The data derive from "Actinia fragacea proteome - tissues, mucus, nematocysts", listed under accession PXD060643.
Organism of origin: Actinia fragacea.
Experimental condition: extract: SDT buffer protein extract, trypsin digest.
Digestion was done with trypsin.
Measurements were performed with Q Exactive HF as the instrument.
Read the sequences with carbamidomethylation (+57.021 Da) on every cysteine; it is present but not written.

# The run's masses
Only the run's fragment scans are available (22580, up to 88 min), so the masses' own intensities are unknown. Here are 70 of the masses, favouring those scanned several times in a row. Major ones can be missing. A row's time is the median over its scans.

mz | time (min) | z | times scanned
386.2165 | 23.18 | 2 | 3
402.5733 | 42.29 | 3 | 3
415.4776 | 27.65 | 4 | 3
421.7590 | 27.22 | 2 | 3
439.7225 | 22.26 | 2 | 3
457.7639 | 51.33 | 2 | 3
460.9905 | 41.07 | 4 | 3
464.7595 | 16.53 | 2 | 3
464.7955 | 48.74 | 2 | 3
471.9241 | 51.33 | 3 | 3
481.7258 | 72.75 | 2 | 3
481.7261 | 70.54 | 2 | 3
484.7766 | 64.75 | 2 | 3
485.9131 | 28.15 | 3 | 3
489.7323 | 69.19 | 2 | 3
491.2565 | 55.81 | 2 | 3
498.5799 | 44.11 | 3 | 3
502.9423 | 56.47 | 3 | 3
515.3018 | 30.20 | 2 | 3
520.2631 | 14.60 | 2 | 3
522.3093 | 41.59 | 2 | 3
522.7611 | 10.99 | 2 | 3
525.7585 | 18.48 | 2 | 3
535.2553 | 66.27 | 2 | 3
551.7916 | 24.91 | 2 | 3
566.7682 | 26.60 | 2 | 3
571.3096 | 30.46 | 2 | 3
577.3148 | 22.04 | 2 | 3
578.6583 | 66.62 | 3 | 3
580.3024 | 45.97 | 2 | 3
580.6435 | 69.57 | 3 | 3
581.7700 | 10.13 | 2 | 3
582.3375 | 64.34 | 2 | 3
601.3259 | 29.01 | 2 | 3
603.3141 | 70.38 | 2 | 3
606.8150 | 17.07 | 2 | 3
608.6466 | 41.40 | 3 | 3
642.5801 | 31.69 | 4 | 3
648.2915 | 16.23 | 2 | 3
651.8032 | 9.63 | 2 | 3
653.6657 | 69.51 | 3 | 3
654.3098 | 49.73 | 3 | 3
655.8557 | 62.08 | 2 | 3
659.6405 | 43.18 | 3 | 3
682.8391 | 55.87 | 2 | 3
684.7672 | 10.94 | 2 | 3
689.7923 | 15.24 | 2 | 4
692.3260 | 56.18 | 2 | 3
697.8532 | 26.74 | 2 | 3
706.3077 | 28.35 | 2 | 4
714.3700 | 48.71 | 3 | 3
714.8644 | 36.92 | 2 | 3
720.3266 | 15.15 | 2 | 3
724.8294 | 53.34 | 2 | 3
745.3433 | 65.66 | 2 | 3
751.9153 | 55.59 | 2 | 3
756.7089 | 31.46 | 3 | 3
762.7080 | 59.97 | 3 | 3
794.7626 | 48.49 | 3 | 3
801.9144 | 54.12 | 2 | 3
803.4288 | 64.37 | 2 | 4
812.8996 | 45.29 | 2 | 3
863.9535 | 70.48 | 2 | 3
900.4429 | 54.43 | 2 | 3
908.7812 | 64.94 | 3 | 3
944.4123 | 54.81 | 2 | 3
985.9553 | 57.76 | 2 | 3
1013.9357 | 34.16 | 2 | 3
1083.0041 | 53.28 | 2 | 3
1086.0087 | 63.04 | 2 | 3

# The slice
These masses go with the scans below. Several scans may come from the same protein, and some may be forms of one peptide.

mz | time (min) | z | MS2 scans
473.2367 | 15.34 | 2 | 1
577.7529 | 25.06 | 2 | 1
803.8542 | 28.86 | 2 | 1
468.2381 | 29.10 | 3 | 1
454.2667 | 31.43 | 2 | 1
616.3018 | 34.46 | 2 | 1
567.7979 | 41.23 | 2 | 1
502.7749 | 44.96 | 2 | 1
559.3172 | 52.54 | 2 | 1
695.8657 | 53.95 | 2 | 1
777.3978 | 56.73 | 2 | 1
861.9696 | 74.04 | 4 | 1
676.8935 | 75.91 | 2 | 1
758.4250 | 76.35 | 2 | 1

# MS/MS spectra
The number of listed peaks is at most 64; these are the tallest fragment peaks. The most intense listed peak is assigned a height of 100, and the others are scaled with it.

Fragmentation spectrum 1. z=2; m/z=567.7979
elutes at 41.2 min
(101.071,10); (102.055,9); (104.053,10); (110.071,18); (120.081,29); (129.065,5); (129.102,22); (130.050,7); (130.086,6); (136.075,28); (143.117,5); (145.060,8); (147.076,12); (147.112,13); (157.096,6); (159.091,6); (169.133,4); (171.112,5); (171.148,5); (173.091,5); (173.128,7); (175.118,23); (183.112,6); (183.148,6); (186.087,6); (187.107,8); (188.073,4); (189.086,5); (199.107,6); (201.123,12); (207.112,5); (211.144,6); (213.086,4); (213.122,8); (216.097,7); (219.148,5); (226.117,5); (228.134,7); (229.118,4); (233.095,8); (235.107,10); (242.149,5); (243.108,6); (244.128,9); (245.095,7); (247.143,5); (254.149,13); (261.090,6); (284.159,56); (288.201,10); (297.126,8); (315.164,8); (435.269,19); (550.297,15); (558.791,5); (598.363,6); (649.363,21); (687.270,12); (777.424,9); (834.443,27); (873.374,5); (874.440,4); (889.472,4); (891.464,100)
Fragment matches: 101.071: imm Q, 120.081: imm F, 145.060: b2, 175.118: y1, 226.117: b3-H2O, 243.108: internal GGQ, 244.128: b3, 288.201: y2, 435.269: y3, 550.297: y4, 558.791: parent-H2O++, 649.363: y5, 777.424: y6, 834.443: y7, 874.440: y8-NH3, 891.464: y8
Hits: {"SGVGGQVDFLR": "99%"}
From: Uncharacterized protein LOC116288363 (LOC116288363, A0A6P8H3P5, Actinia tenebrosa)

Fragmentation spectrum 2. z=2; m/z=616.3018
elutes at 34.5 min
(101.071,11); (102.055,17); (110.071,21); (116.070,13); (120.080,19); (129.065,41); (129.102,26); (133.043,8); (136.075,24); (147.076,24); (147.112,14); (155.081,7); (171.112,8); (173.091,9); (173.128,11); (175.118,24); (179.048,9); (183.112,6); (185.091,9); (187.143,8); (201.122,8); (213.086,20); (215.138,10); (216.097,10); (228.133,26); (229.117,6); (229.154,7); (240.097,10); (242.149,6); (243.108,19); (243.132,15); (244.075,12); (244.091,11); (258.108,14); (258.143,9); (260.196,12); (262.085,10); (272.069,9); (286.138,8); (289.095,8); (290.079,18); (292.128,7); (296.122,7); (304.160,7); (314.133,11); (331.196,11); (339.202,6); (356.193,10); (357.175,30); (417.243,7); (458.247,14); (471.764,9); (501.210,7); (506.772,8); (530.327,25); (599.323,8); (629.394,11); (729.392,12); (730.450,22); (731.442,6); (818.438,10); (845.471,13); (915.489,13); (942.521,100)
Fragment matches: 102.055: a1, 133.043: imm C(cam), 175.118: y1, 262.085: a2, 272.069: b2-H2O, 290.079: b2, 296.122: internal PDT-H2O, 304.160: y2, 314.133: internal PDT, 417.243: y3, 471.764: y8++, 530.327: y4, 629.394: y5, 845.471: y7, 942.521: y8
Hits: {"ECPDTVLIER": "99%"}
From: Adenylate kinase 8-like (LOC116297731, A0A6P8I9Q3, Actinia tenebrosa)

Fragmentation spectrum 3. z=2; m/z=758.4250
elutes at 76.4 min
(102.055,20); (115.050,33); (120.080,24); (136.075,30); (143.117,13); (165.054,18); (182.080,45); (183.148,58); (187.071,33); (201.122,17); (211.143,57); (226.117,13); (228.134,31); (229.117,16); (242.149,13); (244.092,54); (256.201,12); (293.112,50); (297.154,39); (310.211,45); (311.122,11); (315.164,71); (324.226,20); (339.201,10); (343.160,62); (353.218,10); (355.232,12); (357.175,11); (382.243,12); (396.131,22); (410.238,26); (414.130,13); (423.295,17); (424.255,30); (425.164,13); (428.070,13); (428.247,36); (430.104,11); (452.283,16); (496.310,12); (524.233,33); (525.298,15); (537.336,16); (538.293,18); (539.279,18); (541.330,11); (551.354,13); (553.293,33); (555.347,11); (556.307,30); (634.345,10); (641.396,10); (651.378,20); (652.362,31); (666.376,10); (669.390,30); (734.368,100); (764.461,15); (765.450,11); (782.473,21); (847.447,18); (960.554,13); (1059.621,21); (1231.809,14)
Fragment matches: 102.055: imm E, 115.050: internal GG, 136.075: imm Y, 182.080: y1, 183.148: internal LP-CO, 187.071: internal GE, 201.122: internal SL, 211.143: internal LP, 228.134: b2, 242.149: internal IGA, 244.092: internal GGE, 293.112: y2-H2O, 297.154: b3-H2O, 310.211: internal PIV, 311.122: y2, 315.164: b3, 324.226: internal LPI, 339.201: internal GALP, 343.160: internal VGGE, 355.232: internal LIGA, 410.238: b4-H2O, 423.295: internal LPIV, 424.255: internal PIVGG, 425.164: y4, 428.247: b4, 524.233: y5, 541.330: b5, 553.293: internal PIVGGE, 641.396: a7, 651.378: b7-H2O, 652.362: b7-NH3, 669.390: b7, 734.368: y7, 764.461: b8-H2O, 765.450: b8-NH3, 782.473: b8, 847.447: y8
Hits: {"INSLIGALPIVGGEY": "99%"}
From: Lysosomal aspartic protease-like (LOC116286470, A0A6P8H8V3, Actinia tenebrosa)

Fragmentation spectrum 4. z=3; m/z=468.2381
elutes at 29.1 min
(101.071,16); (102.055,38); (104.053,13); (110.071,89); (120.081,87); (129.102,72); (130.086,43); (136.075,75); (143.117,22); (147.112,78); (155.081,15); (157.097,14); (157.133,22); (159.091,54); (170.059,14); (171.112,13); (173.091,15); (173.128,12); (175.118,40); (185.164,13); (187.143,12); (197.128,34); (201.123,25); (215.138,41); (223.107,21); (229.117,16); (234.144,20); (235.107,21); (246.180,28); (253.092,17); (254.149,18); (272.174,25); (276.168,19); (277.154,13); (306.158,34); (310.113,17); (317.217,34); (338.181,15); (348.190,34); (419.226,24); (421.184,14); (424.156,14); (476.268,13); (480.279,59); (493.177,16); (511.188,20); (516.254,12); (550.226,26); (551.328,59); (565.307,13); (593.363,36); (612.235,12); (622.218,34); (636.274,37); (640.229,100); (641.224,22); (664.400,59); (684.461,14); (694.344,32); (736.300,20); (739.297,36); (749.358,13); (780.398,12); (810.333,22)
Fragment matches: 102.055: imm E, 110.071: imm H, 129.102: y1-H2O, 130.086: y1-NH3, 136.075: imm Y, 147.112: y1, 246.180: y2, 310.113: b3, 317.217: y3, 348.190: internal ALY, 419.226: internal ALYA, 424.156: b5, 480.279: y4, 493.177: b6-H2O, 511.188: b6, 593.363: y5, 612.235: a7, 622.218: b7-H2O, 640.229: b7, 664.400: y6, 739.297: b8, 810.333: b9
Hits: {"DGHGGSEVALYAVK": "99%"}
From: protein-serine/threonine phosphatase (LOC116293605, A0A6P8HKL3, Actinia tenebrosa)

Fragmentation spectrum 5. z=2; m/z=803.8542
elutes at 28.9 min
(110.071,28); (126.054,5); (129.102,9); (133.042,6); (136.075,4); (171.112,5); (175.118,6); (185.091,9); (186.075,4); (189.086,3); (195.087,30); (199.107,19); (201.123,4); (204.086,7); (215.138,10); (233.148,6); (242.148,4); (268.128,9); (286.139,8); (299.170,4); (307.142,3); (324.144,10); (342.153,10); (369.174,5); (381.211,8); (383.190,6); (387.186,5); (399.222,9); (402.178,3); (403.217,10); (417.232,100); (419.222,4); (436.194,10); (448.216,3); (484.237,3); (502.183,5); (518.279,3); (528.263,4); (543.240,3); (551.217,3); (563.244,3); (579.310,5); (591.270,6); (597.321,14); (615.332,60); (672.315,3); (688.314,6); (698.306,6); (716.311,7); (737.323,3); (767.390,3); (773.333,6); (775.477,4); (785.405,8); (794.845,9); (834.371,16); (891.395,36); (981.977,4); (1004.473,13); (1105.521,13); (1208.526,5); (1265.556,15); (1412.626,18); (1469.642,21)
Fragment matches: 110.071: imm H, 133.042: imm C(cam), 175.118: y1, 195.087: b2, 324.144: b3-H2O, 342.153: b3, 436.194: y3, 502.183: b4, 551.217: y4, 688.314: a6, 698.306: b6-H2O, 716.311: b6, 737.323: y6, 773.333: b7, 794.845: parent-H2O++, 834.371: y7, 891.395: y8, 1004.473: y9, 1105.521: y10, 1265.556: y11, 1412.626: y12, 1469.642: y13
Hits: {"HGFCTLGPSVDCTR": "90%"}
From: Uncharacterized protein LOC116288363 (LOC116288363, A0A6P8H3P5, Actinia tenebrosa)

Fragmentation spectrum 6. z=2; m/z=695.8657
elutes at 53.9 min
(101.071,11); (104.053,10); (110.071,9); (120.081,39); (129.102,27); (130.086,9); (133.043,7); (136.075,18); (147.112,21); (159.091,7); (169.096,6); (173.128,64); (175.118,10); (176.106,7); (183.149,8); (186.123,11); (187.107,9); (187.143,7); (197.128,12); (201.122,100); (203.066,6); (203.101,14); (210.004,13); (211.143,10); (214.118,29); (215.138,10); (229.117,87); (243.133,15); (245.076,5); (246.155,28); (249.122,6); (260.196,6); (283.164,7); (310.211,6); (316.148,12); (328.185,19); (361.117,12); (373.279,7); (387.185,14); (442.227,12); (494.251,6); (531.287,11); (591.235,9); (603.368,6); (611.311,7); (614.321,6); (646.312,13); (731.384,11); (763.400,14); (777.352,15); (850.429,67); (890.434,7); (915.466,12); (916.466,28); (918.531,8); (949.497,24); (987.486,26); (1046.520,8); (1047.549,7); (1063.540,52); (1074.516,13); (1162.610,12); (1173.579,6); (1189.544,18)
Fragment matches: 129.102: y1-H2O, 130.086: y1-NH3, 133.043: imm C(cam), 147.112: y1, 169.096: internal VS-H2O, 186.123: internal VN-CO, 187.107: internal VS, 201.122: a2, 214.118: internal VN, 215.138: internal EL-CO, 229.117: b2, 243.133: internal EL, 260.196: y2, 328.185: b3, 373.279: y3, 442.227: b4, 603.368: y5, 763.400: y6, 850.429: y7, 949.497: y8, 1046.520: y9-NH3, 1063.540: y9, 1162.610: y10
Hits: {"DLVNVSCTELIK": "99%"}
From: Adenylate kinase 8-like (LOC116297731, A0A6P8I9Q3, Actinia tenebrosa)

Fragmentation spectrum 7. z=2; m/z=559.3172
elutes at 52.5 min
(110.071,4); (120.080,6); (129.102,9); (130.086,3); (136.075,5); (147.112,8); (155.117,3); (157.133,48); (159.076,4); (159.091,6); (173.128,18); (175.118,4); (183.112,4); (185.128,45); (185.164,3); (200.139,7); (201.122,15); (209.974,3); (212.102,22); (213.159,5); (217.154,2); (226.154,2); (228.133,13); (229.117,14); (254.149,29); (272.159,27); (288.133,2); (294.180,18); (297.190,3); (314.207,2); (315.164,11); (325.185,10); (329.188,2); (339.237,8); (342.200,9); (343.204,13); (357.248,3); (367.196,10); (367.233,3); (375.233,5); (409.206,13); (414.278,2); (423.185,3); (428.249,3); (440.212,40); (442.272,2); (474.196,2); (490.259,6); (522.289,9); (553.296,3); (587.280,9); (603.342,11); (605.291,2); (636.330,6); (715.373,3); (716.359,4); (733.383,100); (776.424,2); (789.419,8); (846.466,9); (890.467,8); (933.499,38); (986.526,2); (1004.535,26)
Fragment matches: 120.080: imm F, 129.102: y1-H2O, 130.086: y1-NH3, 147.112: y1, 157.133: a2, 159.076: internal AS, 173.128: internal SL-CO, 183.112: internal SL-H2O, 185.128: b2, 200.139: internal NI-CO, 201.122: internal SL, 212.102: internal PN, 228.133: internal NI, 229.117: internal ID, 254.149: b3-H2O, 272.159: b3, 294.180: y2, 325.185: internal LPN, 367.196: y6++, 367.233: b4-H2O, 409.206: y3, 440.212: internal PNID, 522.289: y4, 587.280: internal PNIDF, 636.330: y5, 715.373: y6-H2O, 716.359: y6-NH3, 733.383: y6, 846.466: y7, 933.499: y8, 986.526: y9-H2O, 1004.535: y9
Hits: {"IASLPNIDFK": "99%"}
From: Lysosomal aspartic protease-like (LOC116286470, A0A6P8H8V3, Actinia tenebrosa)

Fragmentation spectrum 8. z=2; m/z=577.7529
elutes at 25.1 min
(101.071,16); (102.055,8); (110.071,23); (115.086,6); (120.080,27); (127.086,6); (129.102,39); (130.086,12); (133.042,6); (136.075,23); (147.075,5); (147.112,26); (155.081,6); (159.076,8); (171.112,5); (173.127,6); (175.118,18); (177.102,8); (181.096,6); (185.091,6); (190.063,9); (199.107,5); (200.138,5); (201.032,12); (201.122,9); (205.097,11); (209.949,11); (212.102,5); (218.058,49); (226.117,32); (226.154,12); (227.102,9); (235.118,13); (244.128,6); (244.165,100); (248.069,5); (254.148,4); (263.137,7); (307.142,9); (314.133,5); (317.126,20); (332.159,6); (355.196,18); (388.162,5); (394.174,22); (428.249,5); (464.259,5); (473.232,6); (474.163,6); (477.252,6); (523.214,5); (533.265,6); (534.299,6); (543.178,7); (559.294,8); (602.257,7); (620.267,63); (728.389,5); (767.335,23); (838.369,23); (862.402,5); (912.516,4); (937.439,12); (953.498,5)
Fragment matches: 102.055: imm E, 120.080: imm F, 129.102: y1-H2O, 130.086: y1-NH3, 133.042: imm C(cam), 147.112: y1, 190.063: a2, 218.058: b2, 307.142: y2, 314.133: internal PES, 317.126: b3, 388.162: b4, 394.174: y3, 474.163: internal PESC, 523.214: y4, 602.257: y5-H2O, 620.267: y5, 767.335: y6, 838.369: y7, 937.439: y8
Hits: {"GCVAFPESCK": "99%"}
From: Ferric-chelate reductase 1 (LOC116290120, A0A6P8HD28, Actinia tenebrosa)

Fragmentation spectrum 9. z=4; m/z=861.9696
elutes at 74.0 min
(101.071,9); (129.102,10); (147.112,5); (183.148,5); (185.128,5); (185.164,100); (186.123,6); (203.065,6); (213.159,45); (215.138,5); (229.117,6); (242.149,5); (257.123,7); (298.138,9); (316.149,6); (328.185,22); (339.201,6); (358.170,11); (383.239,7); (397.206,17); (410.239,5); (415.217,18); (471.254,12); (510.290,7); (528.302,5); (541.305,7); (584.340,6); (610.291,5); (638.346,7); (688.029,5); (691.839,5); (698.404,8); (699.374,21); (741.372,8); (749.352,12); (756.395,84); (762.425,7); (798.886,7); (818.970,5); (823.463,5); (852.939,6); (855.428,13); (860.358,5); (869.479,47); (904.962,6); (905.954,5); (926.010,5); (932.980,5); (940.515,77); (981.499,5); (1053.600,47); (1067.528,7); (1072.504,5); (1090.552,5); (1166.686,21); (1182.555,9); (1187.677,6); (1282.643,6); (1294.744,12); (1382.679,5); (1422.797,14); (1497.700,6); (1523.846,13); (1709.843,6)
Fragment matches: 101.071: imm Q, 129.102: y1-H2O, 147.112: y1, 185.128: internal AL, 185.164: a2, 186.123: internal GK, 203.065: internal DS, 213.159: b2, 215.138: internal LT, 229.117: internal ID, 242.149: internal IQ, 257.123: internal GAQ, 298.138: internal IDS-H2O, 316.149: internal IDS, 328.185: b3, 339.201: internal PIQ, 358.170: internal TGAQ, 383.239: y3, 397.206: b4-H2O, 410.239: internal PIQA, 415.217: b4, 510.290: b5-H2O, 528.302: b5, 541.305: y5, 638.346: internal PIQALD, 699.374: y7, 741.372: b14++, 756.395: y8, 762.425: y16++, 818.970: y17++, 855.428: b16++, 869.479: y9, 904.962: b17++, 926.010: y19++, 940.515: y10, 1053.600: y11, 1072.504: b10, 1166.686: y12, 1282.643: b12, 1294.744: y13, 1422.797: y15, 1523.846: y16, 1709.843: b16
Hits: {"VIDSIDDEGKPIQALDVLTGAQLIALGGTGTHVK": "99%"}
From: Uncharacterized protein LOC116298688 (LOC116298688, A0A6P8I579, Actinia tenebrosa)

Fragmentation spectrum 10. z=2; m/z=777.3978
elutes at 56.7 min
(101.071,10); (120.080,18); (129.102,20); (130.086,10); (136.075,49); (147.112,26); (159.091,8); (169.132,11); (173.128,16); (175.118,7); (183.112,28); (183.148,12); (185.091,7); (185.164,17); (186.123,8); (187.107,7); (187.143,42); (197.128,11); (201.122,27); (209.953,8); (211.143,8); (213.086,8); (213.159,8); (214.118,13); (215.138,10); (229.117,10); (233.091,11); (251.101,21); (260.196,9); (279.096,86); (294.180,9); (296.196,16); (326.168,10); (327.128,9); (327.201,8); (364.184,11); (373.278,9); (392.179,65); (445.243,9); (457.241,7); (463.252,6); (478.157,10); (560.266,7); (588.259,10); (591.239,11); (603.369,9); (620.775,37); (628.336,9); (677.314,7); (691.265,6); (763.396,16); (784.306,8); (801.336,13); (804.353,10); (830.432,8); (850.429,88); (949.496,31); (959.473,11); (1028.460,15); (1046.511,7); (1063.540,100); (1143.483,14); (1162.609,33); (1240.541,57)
Compared with scan 6, the neutral mass is about 163.06 Da heavier. The peaks in common include that scan's y2, y3, y5, y6, y7, y8, y9 and y10. Shifted by that mass: that scan's b2 to 392.179 (b3 here).
Fragment matches: 129.102: y1-H2O, 130.086: y1-NH3, 136.075: imm Y, 147.112: y1, 185.164: internal LV-CO, 186.123: internal VN-CO, 187.107: internal VS, 213.159: internal LV, 214.118: internal VN, 229.117: internal DL, 251.101: a2, 260.196: y2, 279.096: b2, 327.201: internal LVN, 364.184: a3, 373.278: y3, 392.179: b3, 478.157: internal SCTE, 588.259: b5-NH3, 603.369: y5, 763.396: y6, 850.429: y7, 949.496: y8, 1046.511: y9-NH3, 1063.540: y9, 1162.609: y10
Hits: {"YDLVNVSCTELIK": "99%"}
From: Adenylate kinase 8-like (LOC116297731, A0A6P8I9Q3, Actinia tenebrosa)
Further peaks fit a co-eluting peptide: VTLPDNLNDDYFK [z=2] - 201.122: b2, 294.180: y2, 457.241: y3, 801.336: y6, 1028.460: y8, 1143.483: y9, 1240.541: y10

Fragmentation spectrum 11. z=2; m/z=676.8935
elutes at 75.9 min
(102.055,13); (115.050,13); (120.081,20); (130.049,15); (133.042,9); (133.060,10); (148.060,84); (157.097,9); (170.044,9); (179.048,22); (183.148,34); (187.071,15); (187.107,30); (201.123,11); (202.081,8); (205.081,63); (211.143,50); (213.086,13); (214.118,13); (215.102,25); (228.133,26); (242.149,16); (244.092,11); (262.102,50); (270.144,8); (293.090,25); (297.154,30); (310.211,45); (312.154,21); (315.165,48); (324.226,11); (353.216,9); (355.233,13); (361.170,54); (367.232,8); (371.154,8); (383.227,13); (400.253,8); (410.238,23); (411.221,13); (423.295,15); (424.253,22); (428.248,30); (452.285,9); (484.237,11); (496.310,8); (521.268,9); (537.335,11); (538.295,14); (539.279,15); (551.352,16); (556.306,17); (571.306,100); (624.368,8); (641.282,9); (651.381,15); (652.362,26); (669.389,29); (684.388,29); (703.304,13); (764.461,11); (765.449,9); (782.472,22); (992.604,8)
Compared with scan 3, this peptide measures about 163.06 Da lighter. Recurring here: scan 3's b2, b3, b4, b7 and b8. Shifted by that mass: scan 3's y2 to 148.060 (y1 here), y4 to 262.102 (y3 here), y5 to 361.170 (y4 here), y7 to 571.306 (y6 here), y8 to 684.388 (y7 here).
Fragment matches: 102.055: imm E, 115.050: internal GG, 130.049: y1-H2O, 148.060: y1, 157.097: internal VG, 183.148: internal LP-CO, 187.071: y2-H2O, 201.123: internal SL, 202.081: internal NS, 205.081: y2, 211.143: internal LP, 214.118: internal VGG, 228.133: b2, 242.149: internal IGA, 244.092: y3-H2O, 262.102: y3, 297.154: b3-H2O, 310.211: internal PIV, 315.165: b3, 324.226: internal LPI, 355.233: internal LIGA, 361.170: y4, 367.232: internal PIVG, 400.253: a4, 410.238: b4-H2O, 411.221: b4-NH3, 423.295: internal LPIV, 424.253: internal PIVGG, 428.248: b4, 571.306: y6, 651.381: b7-H2O, 652.362: b7-NH3, 669.389: b7, 684.388: y7, 764.461: b8-H2O, 765.449: b8-NH3, 782.472: b8, 992.604: b10
Hits: {"INSLIGALPIVGGE": "99%"}
From: Lysosomal aspartic protease-like (LOC116286470, A0A6P8H8V3, Actinia tenebrosa)

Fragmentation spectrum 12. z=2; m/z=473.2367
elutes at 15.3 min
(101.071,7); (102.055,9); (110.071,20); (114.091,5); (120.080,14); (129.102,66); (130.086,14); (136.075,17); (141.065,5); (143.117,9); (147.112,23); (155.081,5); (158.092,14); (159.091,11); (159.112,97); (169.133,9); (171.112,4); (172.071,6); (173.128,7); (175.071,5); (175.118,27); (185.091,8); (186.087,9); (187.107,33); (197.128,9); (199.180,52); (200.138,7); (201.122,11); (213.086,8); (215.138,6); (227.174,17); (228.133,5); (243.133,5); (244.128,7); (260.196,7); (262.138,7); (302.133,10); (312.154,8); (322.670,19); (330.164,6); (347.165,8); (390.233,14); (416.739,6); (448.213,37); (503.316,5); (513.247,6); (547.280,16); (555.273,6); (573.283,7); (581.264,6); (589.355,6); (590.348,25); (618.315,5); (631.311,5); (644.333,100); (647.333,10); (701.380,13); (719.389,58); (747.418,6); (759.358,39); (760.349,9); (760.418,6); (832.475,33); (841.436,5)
Fragment matches: 158.092: y1-NH3, 159.112: a2, 175.118: y1, 187.107: b2, 302.133: b3, 312.154: internal VDP, 322.670: y6++, 347.165: y3, 448.213: y4, 547.280: y5, 644.333: y6, 759.358: y7
Hits: {"SVDPVTGDR": "95%"}
From: Adenylate kinase 8-like (LOC116297731, A0A6P8I9Q3, Actinia tenebrosa)

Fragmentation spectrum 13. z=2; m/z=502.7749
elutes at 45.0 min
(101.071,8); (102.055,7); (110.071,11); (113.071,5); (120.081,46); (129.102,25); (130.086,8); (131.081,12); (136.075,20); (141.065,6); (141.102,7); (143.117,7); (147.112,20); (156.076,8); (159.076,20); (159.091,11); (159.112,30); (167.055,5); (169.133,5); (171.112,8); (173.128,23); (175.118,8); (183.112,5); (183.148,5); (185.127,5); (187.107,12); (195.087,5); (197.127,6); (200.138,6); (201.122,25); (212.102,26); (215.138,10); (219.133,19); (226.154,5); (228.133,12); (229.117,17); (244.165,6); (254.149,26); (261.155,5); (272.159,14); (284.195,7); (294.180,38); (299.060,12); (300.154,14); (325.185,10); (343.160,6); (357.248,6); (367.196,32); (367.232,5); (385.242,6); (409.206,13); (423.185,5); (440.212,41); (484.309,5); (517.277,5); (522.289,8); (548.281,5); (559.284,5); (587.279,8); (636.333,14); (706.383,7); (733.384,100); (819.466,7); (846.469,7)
Against scan 7, the neutral mass is about 113.08 Da lighter. Recurring here: scan 7's y1, y2, y3, y4, y5, y6, y6++ and y7. Shifted by that mass: scan 7's b3 to 159.076 (b2 here).
Fragment matches: 120.081: imm F, 129.102: y1-H2O, 130.086: y1-NH3, 131.081: a2, 141.065: b2-H2O, 147.112: y1, 159.076: b2, 173.128: internal SL-CO, 183.112: internal SL-H2O, 200.138: internal NI-CO, 201.122: internal SL, 212.102: internal PN, 228.133: internal NI, 229.117: internal ID, 244.165: a3, 254.149: b3-H2O, 272.159: b3, 294.180: y2, 325.185: internal LPN, 343.160: internal NID, 367.196: y6++, 409.206: y3, 440.212: internal PNID, 522.289: y4, 587.279: internal PNIDF, 636.333: y5, 733.384: y6, 846.469: y7
Hits: {"ASLPNIDFK": "99%"}
From: Lysosomal aspartic protease-like (LOC116286470, A0A6P8H8V3, Actinia tenebrosa)

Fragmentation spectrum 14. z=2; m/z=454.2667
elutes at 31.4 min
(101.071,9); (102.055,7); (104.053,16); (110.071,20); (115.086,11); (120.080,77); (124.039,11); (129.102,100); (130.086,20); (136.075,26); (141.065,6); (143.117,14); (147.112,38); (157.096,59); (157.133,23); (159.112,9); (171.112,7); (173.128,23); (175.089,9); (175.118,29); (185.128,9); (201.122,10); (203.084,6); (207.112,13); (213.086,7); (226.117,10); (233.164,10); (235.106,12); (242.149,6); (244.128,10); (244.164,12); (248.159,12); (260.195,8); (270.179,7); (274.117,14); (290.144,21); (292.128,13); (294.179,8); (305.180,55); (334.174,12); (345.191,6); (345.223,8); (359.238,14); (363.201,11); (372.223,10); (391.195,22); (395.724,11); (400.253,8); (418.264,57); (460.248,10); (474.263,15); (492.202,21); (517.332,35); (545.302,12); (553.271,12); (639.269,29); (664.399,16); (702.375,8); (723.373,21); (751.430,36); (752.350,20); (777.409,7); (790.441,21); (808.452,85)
Fragment matches: 120.080: imm F, 129.102: a2, 130.086: y1-NH3, 143.117: internal IG-CO, 147.112: y1, 157.096: b2, 171.112: internal IG, 201.122: y4-NH3++, 207.112: internal SF-CO, 226.117: b3-H2O, 235.106: internal SF, 244.128: b3, 248.159: y2, 270.179: internal VIG, 274.117: internal GSF-H2O, 292.128: internal GSF, 305.180: y3, 334.174: internal SFV, 363.201: a4, 391.195: b4, 395.724: y8-H2O++, 400.253: y4-H2O, 418.264: y4, 517.332: y5, 664.399: y6, 751.430: y7, 790.441: y8-H2O, 808.452: y8
Hits: {"VGSFVIGTK": "99%"}
From: Uncharacterized protein LOC116288363 (LOC116288363, A0A6P8H3P5, Actinia tenebrosa)

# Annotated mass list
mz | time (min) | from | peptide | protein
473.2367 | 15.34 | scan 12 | SVDPVTGDR | Adenylate kinase 8-like (A0A6P8I9Q3)
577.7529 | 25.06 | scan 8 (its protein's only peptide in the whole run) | GCVAFPESCK | Ferric-chelate reductase 1 (A0A6P8HD28) (rests on one peptide)
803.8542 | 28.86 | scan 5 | HGFCTLGPSVDCTR | Uncharacterized protein LOC116288363 (A0A6P8H3P5)
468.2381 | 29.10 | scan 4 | DGHGGSEVALYAVK | protein-serine/threonine phosphatase (A0A6P8HKL3)
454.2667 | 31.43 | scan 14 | VGSFVIGTK | Uncharacterized protein LOC116288363 (A0A6P8H3P5)
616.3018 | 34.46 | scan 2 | ECPDTVLIER | Adenylate kinase 8-like (A0A6P8I9Q3)
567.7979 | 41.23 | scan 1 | SGVGGQVDFLR | Uncharacterized protein LOC116288363 (A0A6P8H3P5)
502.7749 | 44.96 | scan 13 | ASLPNIDFK | Lysosomal aspartic protease-like (A0A6P8H8V3)
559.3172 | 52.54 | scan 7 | IASLPNIDFK | Lysosomal aspartic protease-like (A0A6P8H8V3)
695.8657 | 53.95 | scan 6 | DLVNVSCTELIK | Adenylate kinase 8-like (A0A6P8I9Q3)
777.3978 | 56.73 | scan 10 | YDLVNVSCTELIK | Adenylate kinase 8-like (A0A6P8I9Q3)
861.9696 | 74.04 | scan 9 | VIDSIDDEGKPIQALDVLTGAQLIALGGTGTHVK | Uncharacterized protein LOC116298688 (A0A6P8I579)
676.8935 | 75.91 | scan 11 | INSLIGALPIVGGE | Lysosomal aspartic protease-like (A0A6P8H8V3)
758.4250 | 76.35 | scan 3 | INSLIGALPIVGGEY | Lysosomal aspartic protease-like (A0A6P8H8V3)

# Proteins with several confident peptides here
- Scans 1, 5 and 14: 3 peptides of Uncharacterized protein LOC116288363 (LOC116288363, A0A6P8H3P5, Actinia tenebrosa). These scans cover residues 178-191, 316-324 and 382-392 of its 487 residues.
- Scans 2, 6, 10 and 12: 4 peptides of Adenylate kinase 8-like (LOC116297731, A0A6P8I9Q3, Actinia tenebrosa). These scans cover residues 164-173, 291-303 and 392-400 of its 480 residues.
- Scans 3, 7, 11 and 13: 4 peptides of Lysosomal aspartic protease-like (LOC116286470, A0A6P8H8V3, Actinia tenebrosa). These scans cover residues 291-305 and 312-321 of its 390 residues.